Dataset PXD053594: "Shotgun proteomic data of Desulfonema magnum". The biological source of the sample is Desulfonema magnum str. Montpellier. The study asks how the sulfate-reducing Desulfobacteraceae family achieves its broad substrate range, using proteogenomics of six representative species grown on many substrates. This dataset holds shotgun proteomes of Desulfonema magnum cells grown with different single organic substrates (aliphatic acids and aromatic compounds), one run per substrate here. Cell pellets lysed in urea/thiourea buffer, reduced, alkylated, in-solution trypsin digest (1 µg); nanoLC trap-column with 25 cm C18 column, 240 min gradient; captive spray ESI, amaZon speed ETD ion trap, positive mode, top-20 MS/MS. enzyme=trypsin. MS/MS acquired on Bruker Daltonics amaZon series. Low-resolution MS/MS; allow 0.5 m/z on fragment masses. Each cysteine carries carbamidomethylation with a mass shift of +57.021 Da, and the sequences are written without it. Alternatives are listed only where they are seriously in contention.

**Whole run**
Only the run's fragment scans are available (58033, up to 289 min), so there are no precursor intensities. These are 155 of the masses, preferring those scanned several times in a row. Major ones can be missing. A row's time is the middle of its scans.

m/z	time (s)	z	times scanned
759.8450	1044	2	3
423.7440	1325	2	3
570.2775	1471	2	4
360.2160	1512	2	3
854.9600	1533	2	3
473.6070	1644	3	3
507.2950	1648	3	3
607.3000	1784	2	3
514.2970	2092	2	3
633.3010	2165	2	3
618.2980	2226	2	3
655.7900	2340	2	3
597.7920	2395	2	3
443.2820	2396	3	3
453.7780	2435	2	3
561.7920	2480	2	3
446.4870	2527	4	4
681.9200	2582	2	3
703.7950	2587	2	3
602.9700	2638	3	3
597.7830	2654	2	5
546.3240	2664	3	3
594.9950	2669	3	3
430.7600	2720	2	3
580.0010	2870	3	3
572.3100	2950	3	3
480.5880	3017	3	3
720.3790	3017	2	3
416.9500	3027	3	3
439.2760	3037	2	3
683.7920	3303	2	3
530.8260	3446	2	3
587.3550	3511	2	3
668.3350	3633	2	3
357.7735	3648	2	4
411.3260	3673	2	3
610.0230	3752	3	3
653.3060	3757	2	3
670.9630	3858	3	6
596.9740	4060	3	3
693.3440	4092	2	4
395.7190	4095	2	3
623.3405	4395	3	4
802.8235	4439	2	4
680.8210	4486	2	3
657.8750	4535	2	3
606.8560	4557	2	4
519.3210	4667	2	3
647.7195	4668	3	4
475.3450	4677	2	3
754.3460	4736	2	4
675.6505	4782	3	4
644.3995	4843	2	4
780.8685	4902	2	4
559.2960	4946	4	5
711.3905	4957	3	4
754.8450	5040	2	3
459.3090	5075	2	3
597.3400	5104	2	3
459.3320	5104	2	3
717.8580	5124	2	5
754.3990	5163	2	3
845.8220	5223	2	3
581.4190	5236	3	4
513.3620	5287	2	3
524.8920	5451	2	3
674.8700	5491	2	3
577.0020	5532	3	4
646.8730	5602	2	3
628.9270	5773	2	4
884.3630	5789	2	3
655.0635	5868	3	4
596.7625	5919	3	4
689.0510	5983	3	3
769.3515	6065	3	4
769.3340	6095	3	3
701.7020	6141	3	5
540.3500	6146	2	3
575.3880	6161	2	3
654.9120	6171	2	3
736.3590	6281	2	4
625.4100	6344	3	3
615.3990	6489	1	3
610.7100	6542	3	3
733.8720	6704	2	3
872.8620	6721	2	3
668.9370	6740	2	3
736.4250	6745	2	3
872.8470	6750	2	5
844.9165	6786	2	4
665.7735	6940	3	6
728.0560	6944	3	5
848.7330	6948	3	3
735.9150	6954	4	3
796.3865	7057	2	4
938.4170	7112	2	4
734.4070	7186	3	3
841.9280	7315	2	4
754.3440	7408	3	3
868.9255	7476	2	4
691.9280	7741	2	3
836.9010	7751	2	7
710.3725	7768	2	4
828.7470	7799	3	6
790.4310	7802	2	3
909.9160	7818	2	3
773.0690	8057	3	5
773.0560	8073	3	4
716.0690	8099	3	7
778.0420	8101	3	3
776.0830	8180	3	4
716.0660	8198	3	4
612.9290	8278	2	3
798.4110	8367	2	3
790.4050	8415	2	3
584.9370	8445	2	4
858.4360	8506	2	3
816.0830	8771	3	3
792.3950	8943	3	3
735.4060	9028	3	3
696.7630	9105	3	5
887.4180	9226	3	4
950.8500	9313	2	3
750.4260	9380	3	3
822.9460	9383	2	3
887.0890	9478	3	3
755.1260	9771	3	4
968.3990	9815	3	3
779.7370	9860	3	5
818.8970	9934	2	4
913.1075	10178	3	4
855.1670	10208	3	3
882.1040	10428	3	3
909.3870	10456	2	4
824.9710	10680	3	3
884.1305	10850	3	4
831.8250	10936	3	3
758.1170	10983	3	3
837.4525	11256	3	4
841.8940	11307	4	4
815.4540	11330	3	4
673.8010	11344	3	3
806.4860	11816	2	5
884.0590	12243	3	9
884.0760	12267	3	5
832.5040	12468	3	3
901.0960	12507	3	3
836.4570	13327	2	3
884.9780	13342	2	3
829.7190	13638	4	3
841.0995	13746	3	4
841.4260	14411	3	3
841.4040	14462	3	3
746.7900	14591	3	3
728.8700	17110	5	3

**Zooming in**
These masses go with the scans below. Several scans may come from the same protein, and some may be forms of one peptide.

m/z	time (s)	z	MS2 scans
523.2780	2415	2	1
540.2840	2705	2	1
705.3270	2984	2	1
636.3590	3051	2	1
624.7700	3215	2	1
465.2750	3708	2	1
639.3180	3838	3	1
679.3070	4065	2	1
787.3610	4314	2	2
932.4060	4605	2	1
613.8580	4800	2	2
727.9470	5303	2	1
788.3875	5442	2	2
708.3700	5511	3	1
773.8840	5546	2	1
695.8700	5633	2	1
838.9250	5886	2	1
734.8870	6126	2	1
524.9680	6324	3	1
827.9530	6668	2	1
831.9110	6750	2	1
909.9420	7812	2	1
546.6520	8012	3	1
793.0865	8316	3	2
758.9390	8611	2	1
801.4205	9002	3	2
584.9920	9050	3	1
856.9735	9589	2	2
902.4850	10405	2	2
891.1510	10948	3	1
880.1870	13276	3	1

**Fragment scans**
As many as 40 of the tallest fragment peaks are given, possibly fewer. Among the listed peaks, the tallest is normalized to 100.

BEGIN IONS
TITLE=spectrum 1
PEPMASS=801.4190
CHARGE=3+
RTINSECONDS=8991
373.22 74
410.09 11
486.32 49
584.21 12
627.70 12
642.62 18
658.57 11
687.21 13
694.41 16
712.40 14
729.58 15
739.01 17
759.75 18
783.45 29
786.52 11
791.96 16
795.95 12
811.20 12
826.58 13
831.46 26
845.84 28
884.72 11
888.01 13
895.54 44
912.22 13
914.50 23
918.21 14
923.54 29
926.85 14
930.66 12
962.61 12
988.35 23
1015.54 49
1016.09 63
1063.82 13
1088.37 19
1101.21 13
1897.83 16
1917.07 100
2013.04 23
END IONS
Best candidate: NITVNAVAPGFIETDMTAALPEK, probability 0.90
Peak identities:
ion	m/z
b19	1917.07
y3	373.22
y4	486.32
b20(2+)	1015.54
y17(2+)	895.54
b18(2+)	923.54
b8	783.45
y16(2+)	845.84
b20-17	2013.04
y19(2+)	988.35
b18-18(2+)	914.50
y21(2+)	1088.37
b7-18	694.41
y7	729.58
b7	712.40
b17(2+)	888.01

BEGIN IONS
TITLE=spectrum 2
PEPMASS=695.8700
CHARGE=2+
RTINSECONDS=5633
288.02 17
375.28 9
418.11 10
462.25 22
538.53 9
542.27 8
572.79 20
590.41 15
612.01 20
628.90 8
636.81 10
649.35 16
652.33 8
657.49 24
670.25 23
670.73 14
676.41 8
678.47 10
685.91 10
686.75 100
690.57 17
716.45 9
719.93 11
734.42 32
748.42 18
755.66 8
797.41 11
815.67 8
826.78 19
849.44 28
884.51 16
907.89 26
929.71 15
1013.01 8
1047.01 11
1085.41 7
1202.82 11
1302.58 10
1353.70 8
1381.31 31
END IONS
Best candidate: IMIAIDGSQSSLR, probability 0.99
Peak identities:
ion	m/z
p-18(2+)	686.75
y7	734.42
y8	849.44
b6	657.49
y4	462.25
y2	288.02
y5	590.41
b9	929.71
y7-18	716.45
y3	375.28
b5	542.27
b11-18	1085.41

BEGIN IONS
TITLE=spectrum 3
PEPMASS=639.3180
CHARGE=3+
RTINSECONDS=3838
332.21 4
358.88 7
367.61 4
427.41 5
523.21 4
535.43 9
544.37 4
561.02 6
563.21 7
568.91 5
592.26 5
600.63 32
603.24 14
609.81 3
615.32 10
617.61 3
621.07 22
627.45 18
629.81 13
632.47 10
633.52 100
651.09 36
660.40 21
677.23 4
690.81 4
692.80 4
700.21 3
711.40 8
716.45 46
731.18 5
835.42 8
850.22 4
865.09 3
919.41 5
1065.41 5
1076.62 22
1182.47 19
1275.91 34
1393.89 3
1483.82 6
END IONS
Best candidate: RTDDYAYTTLTPGAENK, probability 0.80; or other, probability 0.20
Peak identities:
ion	m/z
y7	716.45
b5 or b11(2+)	651.09
b10(2+)	600.63
b10-18	1182.47
y6	615.32
b9-18(2+)	535.43
y7(2+)	358.88
b9(2+)	544.37
b12-18(2+)	690.81
b12(2+)	700.21

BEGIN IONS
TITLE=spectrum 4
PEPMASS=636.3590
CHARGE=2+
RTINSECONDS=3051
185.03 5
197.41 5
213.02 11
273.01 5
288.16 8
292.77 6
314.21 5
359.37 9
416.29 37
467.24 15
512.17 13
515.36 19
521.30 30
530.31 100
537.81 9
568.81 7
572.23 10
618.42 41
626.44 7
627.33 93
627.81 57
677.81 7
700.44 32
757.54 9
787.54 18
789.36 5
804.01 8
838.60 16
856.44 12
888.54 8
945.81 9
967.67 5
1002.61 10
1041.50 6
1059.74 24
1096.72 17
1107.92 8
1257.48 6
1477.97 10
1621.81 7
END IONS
Best candidate: VIGGGTSGQVGAIR, probability 0.99
Peak identities:
ion	m/z
y12(2+)	530.31
p-18(2+)	627.33
y4	416.29
y7	700.44
y12-18(2+)	521.30
y12	1059.74
y5	515.36
y8	787.54
b10-18	838.60
b6-18	467.24
b10	856.44
b2	213.02
y11	1002.61
b7	572.23
b9	757.54
y3	359.37
y10	945.81
y9	888.54
y2	288.16
y6-17	626.44
y12-18	1041.50
b12-17	967.67
a2	185.03

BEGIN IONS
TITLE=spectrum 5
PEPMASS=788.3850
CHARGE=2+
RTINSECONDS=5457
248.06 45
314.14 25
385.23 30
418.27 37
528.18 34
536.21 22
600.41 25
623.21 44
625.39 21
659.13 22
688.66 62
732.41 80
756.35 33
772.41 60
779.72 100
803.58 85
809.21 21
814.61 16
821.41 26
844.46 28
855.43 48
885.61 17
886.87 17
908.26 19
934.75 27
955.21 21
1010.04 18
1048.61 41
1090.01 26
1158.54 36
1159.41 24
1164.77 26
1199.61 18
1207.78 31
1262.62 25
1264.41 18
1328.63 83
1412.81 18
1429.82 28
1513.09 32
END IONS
Best candidate: AELVDNMAQDAGITK, probability 0.99
Peak identities:
ion	m/z
p-18(2+)	779.72
y8	803.58
b13	1328.63
y7	732.41
y13(2+)	688.66
y2	248.06
y10	1048.61
y4	418.27
b11	1158.54
b5	528.18
b7-17	756.35
a4	385.23
b8	844.46
b14	1429.82
y9	934.75
b3	314.14
y12	1262.62
b11 isotope	1159.41
b6-17	625.39
b14-17	1412.81

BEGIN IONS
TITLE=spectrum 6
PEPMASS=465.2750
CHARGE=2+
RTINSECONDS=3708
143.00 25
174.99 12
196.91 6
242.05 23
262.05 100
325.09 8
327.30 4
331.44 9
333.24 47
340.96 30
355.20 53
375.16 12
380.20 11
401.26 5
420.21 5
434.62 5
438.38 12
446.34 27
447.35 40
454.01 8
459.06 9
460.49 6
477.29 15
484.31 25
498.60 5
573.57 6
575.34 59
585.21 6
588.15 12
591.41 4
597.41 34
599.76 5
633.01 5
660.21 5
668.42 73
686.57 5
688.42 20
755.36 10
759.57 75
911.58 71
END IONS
Best candidate: AVALELASR, probability 0.99
Peak identities:
ion	m/z
y2	262.05
y7	759.57
b7	668.42
y5	575.34
b4	355.20
y3	333.24
b6	597.41
y4	446.34
a2	143.00
b5	484.31
b3	242.05
y6	688.42
y7(2+)	380.20
b8	755.36
a4	327.30

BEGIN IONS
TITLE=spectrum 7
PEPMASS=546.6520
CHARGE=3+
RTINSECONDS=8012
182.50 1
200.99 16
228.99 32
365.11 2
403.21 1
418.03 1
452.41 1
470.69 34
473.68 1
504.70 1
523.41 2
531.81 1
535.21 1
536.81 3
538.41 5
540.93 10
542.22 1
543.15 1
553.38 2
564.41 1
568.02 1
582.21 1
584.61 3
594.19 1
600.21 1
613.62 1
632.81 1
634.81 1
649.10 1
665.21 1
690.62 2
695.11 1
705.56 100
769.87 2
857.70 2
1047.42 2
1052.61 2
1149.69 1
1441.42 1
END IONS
Best candidate: no peptide assigned

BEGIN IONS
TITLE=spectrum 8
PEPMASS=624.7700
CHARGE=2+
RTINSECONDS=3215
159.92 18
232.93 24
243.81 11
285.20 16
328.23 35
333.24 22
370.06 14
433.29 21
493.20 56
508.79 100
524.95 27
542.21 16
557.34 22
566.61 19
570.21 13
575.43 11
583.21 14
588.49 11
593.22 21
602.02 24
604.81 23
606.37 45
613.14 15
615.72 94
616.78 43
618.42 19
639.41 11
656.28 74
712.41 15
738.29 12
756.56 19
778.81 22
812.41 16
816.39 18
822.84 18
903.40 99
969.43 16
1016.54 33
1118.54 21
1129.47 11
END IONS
Best candidate: MTLSCYCASR, probability 0.99
Peak identities:
ion	m/z
y8(2+)	508.79
y7	903.40
p-18(2+)	615.72
y5	656.28
y4	493.20
b3-18	328.23
y8	1016.54
b2	232.93
y3	333.24
b5	593.22
b4	433.29
b6	756.56
y6	816.39
b8-18	969.43
b6-18	738.29
b5-18	575.43

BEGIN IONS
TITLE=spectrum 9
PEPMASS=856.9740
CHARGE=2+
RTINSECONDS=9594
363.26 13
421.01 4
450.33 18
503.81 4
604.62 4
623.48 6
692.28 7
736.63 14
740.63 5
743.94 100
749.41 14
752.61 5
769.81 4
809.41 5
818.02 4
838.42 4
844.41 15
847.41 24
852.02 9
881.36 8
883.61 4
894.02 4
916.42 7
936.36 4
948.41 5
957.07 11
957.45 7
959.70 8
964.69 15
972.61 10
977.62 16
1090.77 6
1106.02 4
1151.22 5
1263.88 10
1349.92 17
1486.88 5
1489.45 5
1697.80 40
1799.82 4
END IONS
Best candidate: LIPLWIIDGEISSEK, probability 0.99
Peak identities:
ion	m/z
y13(2+)	743.94
y4	450.33
y9	977.62
b8	964.69
y7	749.41
b6	736.63
y3	363.26
b11	1263.88
y9-18	959.70
y10	1090.77
b5	623.48
y13	1486.88

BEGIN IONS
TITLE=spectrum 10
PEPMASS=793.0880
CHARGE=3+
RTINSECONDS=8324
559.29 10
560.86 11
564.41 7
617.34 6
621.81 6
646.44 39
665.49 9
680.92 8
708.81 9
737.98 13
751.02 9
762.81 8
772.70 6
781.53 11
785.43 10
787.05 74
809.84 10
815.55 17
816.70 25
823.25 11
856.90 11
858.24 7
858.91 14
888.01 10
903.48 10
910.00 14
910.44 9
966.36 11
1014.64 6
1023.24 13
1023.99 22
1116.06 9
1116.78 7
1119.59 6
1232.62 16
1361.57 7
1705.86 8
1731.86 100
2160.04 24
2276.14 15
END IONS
Best candidate: FSDNDKAVEILQNSGISILDAK, probability 0.99
Peak identities:
ion	m/z
b16	1731.86
p-18(3+)	787.05
y6	646.44
b20	2160.04
b11	1232.62
b17(2+)	910.00
b19(2+)	1023.24
b13(2+)	737.98
b14(2+)	781.53
b18(2+)	966.36
y5	559.29
b15(2+)	809.84
y9	903.48
y14(2+)	751.02
b21(2+) or y21(2+)	1116.06
b12(2+)	680.92
y11-18(2+)	564.41
y12-17(2+)	621.81
b10	1119.59

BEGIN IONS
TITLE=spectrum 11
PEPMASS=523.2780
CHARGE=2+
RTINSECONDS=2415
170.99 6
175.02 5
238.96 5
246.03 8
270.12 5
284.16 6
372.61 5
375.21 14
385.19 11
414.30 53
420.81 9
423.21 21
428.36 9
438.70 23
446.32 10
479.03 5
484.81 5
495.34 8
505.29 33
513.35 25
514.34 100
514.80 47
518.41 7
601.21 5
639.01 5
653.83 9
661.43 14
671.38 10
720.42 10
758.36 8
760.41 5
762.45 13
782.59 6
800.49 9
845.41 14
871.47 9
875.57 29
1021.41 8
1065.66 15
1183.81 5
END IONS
Best candidate: GILTQSAEAR, probability 0.99
Peak identities:
ion	m/z
p-18(2+)	514.34
y8	875.57
b5	513.35
y8(2+)	438.70
y6	661.43
y3	375.21
y7	762.45
b4	385.19
y4	446.32
b7	671.38
b8	800.49
y4-18	428.36
b9	871.47
b5-18	495.34
y2	246.03
b3	284.16
b8-18	782.59
y1	175.02

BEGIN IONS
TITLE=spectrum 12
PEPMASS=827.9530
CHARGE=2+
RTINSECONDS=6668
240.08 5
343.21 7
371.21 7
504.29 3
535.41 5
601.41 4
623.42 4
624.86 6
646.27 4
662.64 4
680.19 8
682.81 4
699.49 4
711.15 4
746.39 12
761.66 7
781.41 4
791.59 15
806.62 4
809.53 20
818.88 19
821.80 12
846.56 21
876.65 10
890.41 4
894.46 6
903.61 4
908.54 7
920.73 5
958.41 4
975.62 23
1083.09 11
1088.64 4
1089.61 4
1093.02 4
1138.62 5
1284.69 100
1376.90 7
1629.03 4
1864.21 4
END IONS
Best candidate: LSGLPVLEPSSVEEAK, probability 0.90
Peak identities:
ion	m/z
y12	1284.69
y9 or b10-18	975.62
y8	846.56
b8	809.53
p-18(2+)	818.88
b8-18	791.59
b7	680.19
b4	371.21
a4	343.21
b3-18	240.08
a8	781.41
y13(2+)	699.49
y10	1088.64
y9-17	958.41

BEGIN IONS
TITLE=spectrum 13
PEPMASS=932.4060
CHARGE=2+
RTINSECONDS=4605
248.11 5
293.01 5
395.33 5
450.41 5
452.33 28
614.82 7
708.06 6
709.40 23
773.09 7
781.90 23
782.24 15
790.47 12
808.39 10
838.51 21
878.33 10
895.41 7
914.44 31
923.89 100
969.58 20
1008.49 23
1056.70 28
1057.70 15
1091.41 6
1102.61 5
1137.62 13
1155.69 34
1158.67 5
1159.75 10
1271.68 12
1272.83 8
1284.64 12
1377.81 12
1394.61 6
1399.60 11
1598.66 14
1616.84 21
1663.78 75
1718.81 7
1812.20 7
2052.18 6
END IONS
Best candidate: SLTYQNTSMEEQGFTK, probability 0.99
Peak identities:
ion	m/z
p-18(2+)	923.89
y14	1663.78
b10	1155.69
y9	1056.70
y4	452.33
y13(2+)	781.90
b9-18	1008.49
y6	709.40
b14	1616.84
y7	838.51
y8	969.58
y9 isotope	1057.70
b14-18	1598.66
b10-18	1137.62
y11	1271.68
b7-18	790.47
b11	1284.64
y12	1399.60
b7	808.39
y11 isotope	1272.83
b8	895.41
y13-18(2+)	773.09
b12-18	1394.61
y2	248.11
y3	395.33

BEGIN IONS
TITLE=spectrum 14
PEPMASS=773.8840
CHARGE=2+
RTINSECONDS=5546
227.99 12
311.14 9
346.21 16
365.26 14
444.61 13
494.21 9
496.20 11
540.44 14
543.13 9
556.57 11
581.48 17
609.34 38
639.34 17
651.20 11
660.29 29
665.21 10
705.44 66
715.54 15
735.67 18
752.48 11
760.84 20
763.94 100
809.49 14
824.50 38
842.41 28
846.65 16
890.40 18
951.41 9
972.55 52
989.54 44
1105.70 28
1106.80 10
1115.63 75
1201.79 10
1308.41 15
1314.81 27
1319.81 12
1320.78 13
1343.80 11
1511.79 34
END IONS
Best candidate: NITINTNAFPDAAGK, probability 0.99
Peak identities:
ion	m/z
y7	705.44
b9-17	972.55
b9	989.54
b8-18	824.50
y13(2+)	660.29
b8	842.41
y11	1105.70
y9	890.40
b6-18	639.34
y4	346.21
y13	1319.81
y10(2+)	496.20
b13	1343.80
y11 isotope	1106.80
b3-18	311.14

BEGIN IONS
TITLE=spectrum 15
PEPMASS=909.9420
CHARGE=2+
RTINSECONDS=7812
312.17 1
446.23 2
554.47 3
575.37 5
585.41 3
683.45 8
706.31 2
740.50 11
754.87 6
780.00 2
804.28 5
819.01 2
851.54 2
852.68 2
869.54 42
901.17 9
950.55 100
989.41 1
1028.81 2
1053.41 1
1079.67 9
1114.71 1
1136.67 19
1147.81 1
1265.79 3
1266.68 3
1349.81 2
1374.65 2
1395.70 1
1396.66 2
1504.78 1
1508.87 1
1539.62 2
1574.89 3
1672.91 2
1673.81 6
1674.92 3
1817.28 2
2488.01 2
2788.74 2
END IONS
Best candidate: VLVIEEGEPFMEEAVK, probability 0.99
Peak identities:
ion	m/z
y8	950.55
b8	869.54
y10	1136.67
b7	740.50
p-18(2+)	901.17
y9	1079.67
b6	683.45
y14(2+)	804.28
y5	575.37
y11	1265.79
y11 isotope	1266.68
b5	554.47
b8-18	851.54
y4	446.23
y6	706.31
b15	1672.91
b8-18 isotope	852.68

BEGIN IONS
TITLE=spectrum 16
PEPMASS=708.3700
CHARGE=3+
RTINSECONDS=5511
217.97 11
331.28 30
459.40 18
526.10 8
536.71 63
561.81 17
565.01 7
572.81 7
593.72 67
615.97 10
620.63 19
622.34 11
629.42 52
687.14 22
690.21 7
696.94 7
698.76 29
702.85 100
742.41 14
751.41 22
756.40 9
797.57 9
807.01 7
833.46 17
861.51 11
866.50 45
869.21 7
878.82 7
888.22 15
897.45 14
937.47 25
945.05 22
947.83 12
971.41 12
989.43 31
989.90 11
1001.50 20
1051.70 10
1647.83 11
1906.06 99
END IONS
Best candidate: RPLIYAATDANADEYGAIAK, probability 0.99
Peak identities:
ion	m/z
b18	1906.06
b11(2+)	593.72
b10(2+)	536.71
b12(2+)	629.42
y8	866.50
b19(2+)	989.43
y3	331.28
y9	937.47
y7	751.41
b13(2+)	687.14
b9	1001.50
b12-18(2+)	620.63
y5	459.40
y11(2+)	561.81
b17-18(2+)	888.22
b14-18(2+)	742.41
b16(2+)	861.51
b15-17	1647.83
y6	622.34
y10	1051.70
y10(2+)	526.10
y17(2+)	878.82

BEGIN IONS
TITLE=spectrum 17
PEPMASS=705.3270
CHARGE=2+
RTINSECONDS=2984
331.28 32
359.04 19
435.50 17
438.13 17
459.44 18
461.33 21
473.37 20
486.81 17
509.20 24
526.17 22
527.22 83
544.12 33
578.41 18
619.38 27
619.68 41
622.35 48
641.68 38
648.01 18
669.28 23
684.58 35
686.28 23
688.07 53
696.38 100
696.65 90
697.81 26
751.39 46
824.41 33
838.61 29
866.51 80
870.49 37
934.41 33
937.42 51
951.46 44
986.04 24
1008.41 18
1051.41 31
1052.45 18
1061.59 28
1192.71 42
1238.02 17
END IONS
Against scan 16, this peptide measures about 713.45 Da lighter. Shared peaks include scan 16's y3, y5, y6, y7, y8, y9 and y10. Moved by the same mass: that scan's b18 to 1192.71 (b12 here).
Best candidate: ATDANADEYGAIAK, probability 0.99
Peak identities:
ion	m/z
p-18(2+)	696.38
b6-17	527.22
y8	866.51
y9	937.42
y6	622.35
y7	751.39
b9	951.46
b12	1192.71
y12(2+)	619.68
b6	544.12
y3	331.28
y10	1051.41
b11-18	1061.59
b6-18 or y10(2+)	526.17
b5	473.37
b4	359.04
y5	459.44
y10 isotope	1052.45
b10	1008.41

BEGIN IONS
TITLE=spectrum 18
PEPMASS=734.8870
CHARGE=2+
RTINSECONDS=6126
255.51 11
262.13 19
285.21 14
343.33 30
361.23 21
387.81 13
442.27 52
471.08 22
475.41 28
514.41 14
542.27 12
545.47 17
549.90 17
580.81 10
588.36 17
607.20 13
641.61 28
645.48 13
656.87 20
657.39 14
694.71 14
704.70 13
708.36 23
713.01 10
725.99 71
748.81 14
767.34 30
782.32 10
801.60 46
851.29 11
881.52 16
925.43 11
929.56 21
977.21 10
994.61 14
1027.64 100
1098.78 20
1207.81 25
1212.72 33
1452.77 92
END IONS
Best candidate: GVVDAPDLNLNVSR, probability 0.99
Peak identities:
ion	m/z
y9	1027.64
p-18(2+)	725.99
b5	442.27
a4 or y3-18	343.33
b8	767.34
y4	475.41
b12	1207.81
y3	361.23
y12(2+)	656.87
y10	1098.78
y2	262.13
y5	588.36
y10(2+)	549.90
b9	881.52
y9(2+)	514.41
b10	994.61

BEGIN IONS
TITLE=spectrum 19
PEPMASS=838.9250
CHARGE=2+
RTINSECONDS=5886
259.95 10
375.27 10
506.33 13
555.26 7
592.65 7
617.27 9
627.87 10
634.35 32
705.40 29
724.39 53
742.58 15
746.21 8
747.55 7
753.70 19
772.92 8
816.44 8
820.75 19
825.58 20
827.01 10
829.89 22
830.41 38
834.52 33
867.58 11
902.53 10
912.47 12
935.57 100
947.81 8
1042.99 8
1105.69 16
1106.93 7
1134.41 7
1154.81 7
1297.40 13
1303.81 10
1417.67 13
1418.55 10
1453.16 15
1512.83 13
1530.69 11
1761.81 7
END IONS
Best candidate: VAGTNEGITSLQMDIK, probability 0.99
Peak identities:
ion	m/z
y8	935.57
b8-18	724.39
p-18(2+)	830.41
y7	834.52
y5	634.35
b9-18	825.58
y10	1105.69
b8	742.58
b14	1417.67
y4	506.33
b15-18	1512.83
b10-18	912.47
b15	1530.69
b14 isotope	1418.55
a10	902.53
y3	375.27
y5-17	617.27
y7-18	816.44
b6-17	555.26
y6	747.55
b12-17	1154.81

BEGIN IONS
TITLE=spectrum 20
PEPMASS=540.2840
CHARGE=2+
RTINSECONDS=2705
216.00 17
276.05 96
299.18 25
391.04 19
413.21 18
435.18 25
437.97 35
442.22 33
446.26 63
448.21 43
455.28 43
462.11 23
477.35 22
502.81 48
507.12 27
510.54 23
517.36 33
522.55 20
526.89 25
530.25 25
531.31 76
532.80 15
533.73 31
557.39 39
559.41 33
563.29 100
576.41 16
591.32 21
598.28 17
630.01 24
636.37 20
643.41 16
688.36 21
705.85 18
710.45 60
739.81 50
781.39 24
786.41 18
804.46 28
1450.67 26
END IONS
Best candidate: IGQAFTADTR, probability 0.99
Peak identities:
ion	m/z
y5	563.29
y2	276.05
p-18(2+)	531.31
y6	710.45
y8(2+)	455.28
b5	517.36
b8	804.46
b3	299.18
y7	781.39
y4	462.11
y3	391.04
b8-18	786.41

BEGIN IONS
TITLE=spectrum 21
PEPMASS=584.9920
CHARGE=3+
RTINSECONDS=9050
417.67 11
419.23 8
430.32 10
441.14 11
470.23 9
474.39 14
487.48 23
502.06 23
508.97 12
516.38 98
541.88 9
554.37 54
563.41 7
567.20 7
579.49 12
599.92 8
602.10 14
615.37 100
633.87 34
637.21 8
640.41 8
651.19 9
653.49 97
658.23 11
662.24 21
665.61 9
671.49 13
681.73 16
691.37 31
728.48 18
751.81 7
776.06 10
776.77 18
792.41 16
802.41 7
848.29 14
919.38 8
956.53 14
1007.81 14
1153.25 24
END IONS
Best candidate: YAGVSQEALYAIGGILK, probability 0.90
Peak identities:
ion	m/z
y7-18 or b13-18(2+)	653.49
b12(2+)	633.87
y5	487.48
b13(2+)	662.24
y13(2+) or b14-18(2+)	681.73
y9(2+)	474.39
y7	671.49
y8(2+)	417.67
y4	430.32
b10(2+)	541.88
b9	919.38

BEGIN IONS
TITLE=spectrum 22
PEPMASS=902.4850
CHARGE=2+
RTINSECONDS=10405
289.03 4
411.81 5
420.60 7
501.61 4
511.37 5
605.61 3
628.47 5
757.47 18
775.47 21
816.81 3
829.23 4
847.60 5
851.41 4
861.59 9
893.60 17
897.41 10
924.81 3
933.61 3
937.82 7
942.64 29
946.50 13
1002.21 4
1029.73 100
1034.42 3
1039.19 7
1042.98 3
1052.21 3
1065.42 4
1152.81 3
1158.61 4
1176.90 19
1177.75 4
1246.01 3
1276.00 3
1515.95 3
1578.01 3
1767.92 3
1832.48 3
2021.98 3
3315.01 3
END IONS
Best candidate: TNVTLVFSPLQALMAAK, probability 0.90
Peak identities:
ion	m/z
y10	1029.73
y9	942.64
b7	775.47
y11	1176.90
b7-18	757.47
p-18(2+)	893.60
y4	420.60
b6	628.47
b5-18	511.37
y11-18	1158.61
y11 isotope	1177.75
y3	289.03
a5	501.61
y12	1276.00
b14	1515.95
y9-18	924.81

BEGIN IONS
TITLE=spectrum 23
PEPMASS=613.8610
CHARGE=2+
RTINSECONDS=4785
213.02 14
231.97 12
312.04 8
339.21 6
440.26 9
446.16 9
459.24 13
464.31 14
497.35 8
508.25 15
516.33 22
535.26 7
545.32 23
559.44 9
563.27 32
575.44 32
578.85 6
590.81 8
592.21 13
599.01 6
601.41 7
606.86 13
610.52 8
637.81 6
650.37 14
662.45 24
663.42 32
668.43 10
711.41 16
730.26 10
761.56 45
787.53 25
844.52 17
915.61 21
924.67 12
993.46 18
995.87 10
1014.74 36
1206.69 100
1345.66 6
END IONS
Best candidate: VIVQGITGNIGR, probability 0.99
Peak identities:
ion	m/z
y10	1014.74
y8	787.53
y5	516.33
y9	915.61
b7	711.41
y10(2+)	508.25
b2	213.02
y4	459.24
y2	231.97
b10	995.87
y7	730.26
b4	440.26
b6	610.52
b3	312.04
b5	497.35

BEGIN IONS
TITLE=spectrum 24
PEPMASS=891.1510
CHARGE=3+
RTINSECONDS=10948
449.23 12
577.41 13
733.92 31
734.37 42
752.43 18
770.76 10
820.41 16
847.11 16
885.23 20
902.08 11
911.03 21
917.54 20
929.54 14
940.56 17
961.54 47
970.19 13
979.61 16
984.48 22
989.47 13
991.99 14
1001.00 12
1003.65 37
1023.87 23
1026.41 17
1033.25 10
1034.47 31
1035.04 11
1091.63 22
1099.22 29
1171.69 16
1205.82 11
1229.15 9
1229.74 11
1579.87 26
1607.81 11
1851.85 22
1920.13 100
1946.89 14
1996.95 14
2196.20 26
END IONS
Best candidate: ITDFGAFVQILPGTDGLLHISELSK, probability 0.90
Peak identities:
ion	m/z
y18	1920.13
b9-18	961.54
y19(2+)	1034.47
y14(2+)	733.92
y15	1579.87
b21	2196.20
y17(2+)	911.03
p-18(3+)	885.23
b7	752.43
y16(2+)	847.11
y22(2+)	1171.69
b9	979.61
a6	577.41
a4	449.23
y17-18(2+)	902.08
b11	1205.82
y23(2+)	1229.15

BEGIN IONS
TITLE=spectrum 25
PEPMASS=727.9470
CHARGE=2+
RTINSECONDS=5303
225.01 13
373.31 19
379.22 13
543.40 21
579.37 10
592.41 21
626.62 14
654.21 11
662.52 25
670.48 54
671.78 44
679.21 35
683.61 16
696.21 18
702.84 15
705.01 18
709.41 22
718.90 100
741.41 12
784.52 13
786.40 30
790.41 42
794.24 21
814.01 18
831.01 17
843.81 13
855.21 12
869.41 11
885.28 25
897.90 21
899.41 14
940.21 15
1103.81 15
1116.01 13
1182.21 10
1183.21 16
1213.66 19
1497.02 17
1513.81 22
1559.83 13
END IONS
Best candidate: IKVNTDQLVAVVR, probability 0.90
Peak identities:
ion	m/z
p-18(2+)	718.90
y12(2+)	671.78
y12-18(2+)	662.52
y5	543.40
y11	1213.66
y3	373.31
y8	899.41
y7	784.52
b2-17	225.01

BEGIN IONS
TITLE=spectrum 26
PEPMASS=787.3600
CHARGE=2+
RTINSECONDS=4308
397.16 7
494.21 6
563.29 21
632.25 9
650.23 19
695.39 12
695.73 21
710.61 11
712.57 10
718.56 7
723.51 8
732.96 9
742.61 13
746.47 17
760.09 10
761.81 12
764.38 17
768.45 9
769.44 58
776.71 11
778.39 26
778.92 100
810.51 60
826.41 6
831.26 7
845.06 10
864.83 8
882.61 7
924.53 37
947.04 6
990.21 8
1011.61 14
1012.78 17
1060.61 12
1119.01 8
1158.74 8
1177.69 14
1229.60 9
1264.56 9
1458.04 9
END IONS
Best candidate: ALCAFSNPTTNSYK, probability 0.99
Peak identities:
ion	m/z
y7	810.51
y8	924.53
p-18(2+)	778.39
b5	563.29
b6	650.23
b7	764.38
b7-18	746.47
b11	1177.69
y9	1011.61
y6-18 or y12(2+)	695.39
y11	1229.60
b12	1264.56
b6-18	632.25
y10	1158.74
y4-17	494.21

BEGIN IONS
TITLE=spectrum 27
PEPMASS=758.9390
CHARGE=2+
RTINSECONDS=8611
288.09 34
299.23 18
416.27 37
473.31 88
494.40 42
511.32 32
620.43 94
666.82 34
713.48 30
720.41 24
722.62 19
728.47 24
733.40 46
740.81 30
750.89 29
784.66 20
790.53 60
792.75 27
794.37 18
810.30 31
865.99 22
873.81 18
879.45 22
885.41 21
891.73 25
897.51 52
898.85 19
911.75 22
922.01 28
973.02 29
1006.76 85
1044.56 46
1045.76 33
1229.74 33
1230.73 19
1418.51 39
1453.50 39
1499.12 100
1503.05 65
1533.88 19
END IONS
Best candidate: ALNLVDTGLFGQLR, probability 0.99
Peak identities:
ion	m/z
y5	620.43
y4	473.31
y7	790.53
b9	897.51
y6	733.40
b10	1044.56
b5-17	494.40
y3	416.27
y2	288.09
y12(2+)	666.82
b10 isotope	1045.76
b12	1229.74
b5	511.32
p-17(2+)	750.89
b9-18	879.45
b12 isotope	1230.73
b3	299.23

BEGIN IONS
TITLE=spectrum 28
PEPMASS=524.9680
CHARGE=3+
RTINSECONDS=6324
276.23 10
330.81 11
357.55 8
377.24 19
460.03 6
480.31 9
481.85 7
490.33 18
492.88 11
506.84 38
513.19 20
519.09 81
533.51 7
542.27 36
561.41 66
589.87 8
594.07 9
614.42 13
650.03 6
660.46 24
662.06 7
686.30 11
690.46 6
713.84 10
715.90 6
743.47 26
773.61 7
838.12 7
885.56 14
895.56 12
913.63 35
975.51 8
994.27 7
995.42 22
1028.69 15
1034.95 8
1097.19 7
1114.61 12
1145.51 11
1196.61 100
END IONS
Best candidate: VKADSIEGLVALTEK, probability 0.99
Peak identities:
ion	m/z
b12	1196.61
p-18(3+)	519.09
y5	561.41
b10(2+)	506.84
b11(2+)	542.27
b9	913.63
b7	743.47
y6	660.46
y3	377.24
y4	490.33
b6	614.42
b9-18	895.56
y6(2+)	330.81
b14(2+)	713.84
y2	276.23
y9(2+)	480.31
b12-18(2+)	589.87
b11-18(2+)	533.51
y7	773.61

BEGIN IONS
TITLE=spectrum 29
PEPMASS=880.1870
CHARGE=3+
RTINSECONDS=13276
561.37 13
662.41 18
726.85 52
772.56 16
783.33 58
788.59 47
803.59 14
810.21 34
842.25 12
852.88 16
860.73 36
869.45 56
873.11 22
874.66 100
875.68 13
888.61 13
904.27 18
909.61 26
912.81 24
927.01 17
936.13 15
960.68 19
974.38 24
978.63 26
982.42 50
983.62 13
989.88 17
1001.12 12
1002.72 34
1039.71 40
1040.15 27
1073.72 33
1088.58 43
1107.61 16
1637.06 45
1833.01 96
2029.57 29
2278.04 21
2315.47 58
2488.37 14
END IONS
Best candidate: NPLHVLESAILGAHIATIPFNVLAK, probability 0.90
Peak identities:
ion	m/z
p-18(3+)	874.66
y15(2+)	783.33
b17(2+)	869.45
y7	788.59
b16	1637.06
y20(2+)	1039.71
b17-18(2+)	860.73
y9	1002.72
y23(3+) or b16-18(2+)	810.21
y10	1073.72
y18-18(2+)	909.61
y19-18(2+) or b19(2+)	974.38
y12(2+)	662.41
y22(3+)	772.56
b7	803.59
b5	561.37
y24(3+)	842.25

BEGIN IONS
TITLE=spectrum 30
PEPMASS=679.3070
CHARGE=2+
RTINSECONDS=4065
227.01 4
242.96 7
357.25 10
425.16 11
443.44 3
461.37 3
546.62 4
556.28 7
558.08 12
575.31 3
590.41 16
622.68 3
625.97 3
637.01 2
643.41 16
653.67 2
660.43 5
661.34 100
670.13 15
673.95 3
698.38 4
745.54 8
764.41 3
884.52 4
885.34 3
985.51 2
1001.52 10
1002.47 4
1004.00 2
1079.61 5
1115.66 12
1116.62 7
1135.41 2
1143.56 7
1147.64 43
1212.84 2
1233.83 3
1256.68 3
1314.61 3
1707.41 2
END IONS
Best candidate: IENPDEWTPEK, probability 0.99
Peak identities:
ion	m/z
y5-17	643.41
p-18(2+)	670.13
y9	1115.66
y9(2+)	558.08
b3	357.25
y8	1001.52
y9 isotope	1116.62
y5	660.43
y8 isotope	1002.47
b7	884.52
b6	698.38
b7 isotope	885.34
b8	985.51

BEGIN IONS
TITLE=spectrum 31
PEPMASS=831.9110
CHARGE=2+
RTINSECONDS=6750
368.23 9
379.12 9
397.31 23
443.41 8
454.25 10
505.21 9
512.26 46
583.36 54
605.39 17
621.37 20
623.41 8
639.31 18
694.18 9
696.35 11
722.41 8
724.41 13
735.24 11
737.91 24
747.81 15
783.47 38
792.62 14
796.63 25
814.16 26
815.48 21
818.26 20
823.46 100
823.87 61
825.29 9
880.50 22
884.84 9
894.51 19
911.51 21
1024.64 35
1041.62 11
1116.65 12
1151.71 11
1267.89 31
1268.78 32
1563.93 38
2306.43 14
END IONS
Best candidate: APNINELQSLADYSK, probability 0.99
Peak identities:
ion	m/z
p-17(2+)	823.87
y5	583.36
y4	512.26
y7	783.47
y9	1024.64
y11	1267.89
y14(2+)	796.63
y3	397.31
b8	880.50
y8	911.51
b6-18	621.37
y8-17	894.51
b6	639.31
y13(2+)	747.81
a7	724.41
y6	696.35
b11	1151.71
a4	368.23
b4-17 or y3-18	379.12

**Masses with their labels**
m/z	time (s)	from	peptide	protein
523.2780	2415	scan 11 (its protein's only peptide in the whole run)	GILTQSAEAR	Aminotransferase family protein, class I and II (A0A975BI92) (rests on one peptide)
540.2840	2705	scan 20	IGQAFTADTR	AAA ATPase-like domain-containing protein (A0A975GRY7)
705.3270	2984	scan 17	ATDANADEYGAIAK	cdhE
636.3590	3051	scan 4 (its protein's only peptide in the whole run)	VIGGGTSGQVGAIR	rpsI (rests on one peptide)
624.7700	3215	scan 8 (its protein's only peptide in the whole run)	MTLSCYCASR	Cyclic nucleotide-binding domain-containing protein (A0A975BM04) (rests on one peptide)
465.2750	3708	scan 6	AVALELASR	fabG
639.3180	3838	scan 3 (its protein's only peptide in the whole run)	RTDDYAYTTLTPGAENK (uncertain)	HTH domain-containing protein, Cro/C1-type and Cupin domain-containing (A0A975BPU2), if the peptide is right (rests on one peptide)
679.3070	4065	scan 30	IENPDEWTPEK	Ketose-bisphosphate aldolase family protein (A0A975GQU4)
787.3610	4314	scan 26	ALCAFSNPTTNSYK	glnA
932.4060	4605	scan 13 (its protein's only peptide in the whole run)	SLTYQNTSMEEQGFTK	tig (rests on one peptide)
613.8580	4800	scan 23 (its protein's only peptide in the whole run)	VIVQGITGNIGR	sucD1 (rests on one peptide)
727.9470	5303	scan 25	IKVNTDQLVAVVR	BamP
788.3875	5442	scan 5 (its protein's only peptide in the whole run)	AELVDNMAQDAGITK	hup (rests on one peptide)
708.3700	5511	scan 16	RPLIYAATDANADEYGAIAK	cdhE
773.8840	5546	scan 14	NITINTNAFPDAAGK	DUF1566 (A0A975BU58)
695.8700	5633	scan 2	IMIAIDGSQSSLR	Universal stress protein A family protein (A0A975GKZ9)
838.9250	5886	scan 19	VAGTNEGITSLQMDIK	pnp
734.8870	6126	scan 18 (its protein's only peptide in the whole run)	GVVDAPDLNLNVSR	htpG (rests on one peptide)
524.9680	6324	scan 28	VKADSIEGLVALTEK	cdhE
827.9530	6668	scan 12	LSGLPVLEPSSVEEAK	iorA2
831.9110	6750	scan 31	APNINELQSLADYSK	DUF1566 (A0A975BU58)
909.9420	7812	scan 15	VLVIEEGEPFMEEAVK	iorA2
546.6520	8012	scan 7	not assigned	-
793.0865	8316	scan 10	FSDNDKAVEILQNSGISILDAK	ACT domain-containing protein (A0A975BJN9)
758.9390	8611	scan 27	ALNLVDTGLFGQLR	ACT domain-containing protein (A0A975BJN9)
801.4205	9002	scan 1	NITVNAVAPGFIETDMTAALPEK	fabG
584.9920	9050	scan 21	YAGVSQEALYAIGGILK	glnA
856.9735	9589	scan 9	LIPLWIIDGEISSEK	Universal stress protein A family protein (A0A975GKZ9)
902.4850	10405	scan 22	TNVTLVFSPLQALMAAK	tal
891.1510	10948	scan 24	ITDFGAFVQILPGTDGLLHISELSK	pnp
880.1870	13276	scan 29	NPLHVLESAILGAHIATIPFNVLAK	tal

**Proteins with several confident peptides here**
- Scans 1 and 6: 2 peptides of 3-oxoacyl-[acyl-carrier-protein] reductase (fabG, A0A975GUB5). These scans cover residues 169-200 of its 248 residues.
- Scans 2 and 9: 2 peptides of Universal stress protein A family protein (dnm_011440, A0A975GKZ9). These scans cover residues 150-177 of its 311 residues.
- Scans 10 and 27: 2 peptides of ACT domain-containing protein (dnm_025920, A0A975BJN9). These scans cover residues 34-47 and 118-139 of its 148 residues.
- Scans 12 and 15: 2 peptides of Indolepyruvate oxidoreductase subunit IorA (iorA2, A0A975BQ53). These scans cover residues 135-150 and 293-308 of its 617 residues.
- Scans 14 and 31: 2 peptides of DUF1566 (dnm_076320, A0A975BU58). These scans cover residues 264-293 of its 386 residues.
- Scans 16, 17 and 28: 3 peptides of Acetyl-CoA decarbonylase/synthase complex, subunit gamma (cdhE, A0A975BHJ2). These scans cover residues 179-198 and 206-220 of its 446 residues.
- Scans 19 and 24: 2 peptides of Polyribonucleotide nucleotidyltransferase (pnp, A0A975BX34). These scans cover residues 493-508 and 630-654 of its 695 residues.
- Scans 21 and 26: 2 peptides of Glutamine synthetase (glnA, A0A975GRT3). These scans cover residues 287-303 and 307-320 of its 470 residues.
- Scans 22 and 29: 2 peptides of Probable transaldolase (tal, A0A975BLU4). These scans cover residues 104-120 and 167-191 of its 214 residues.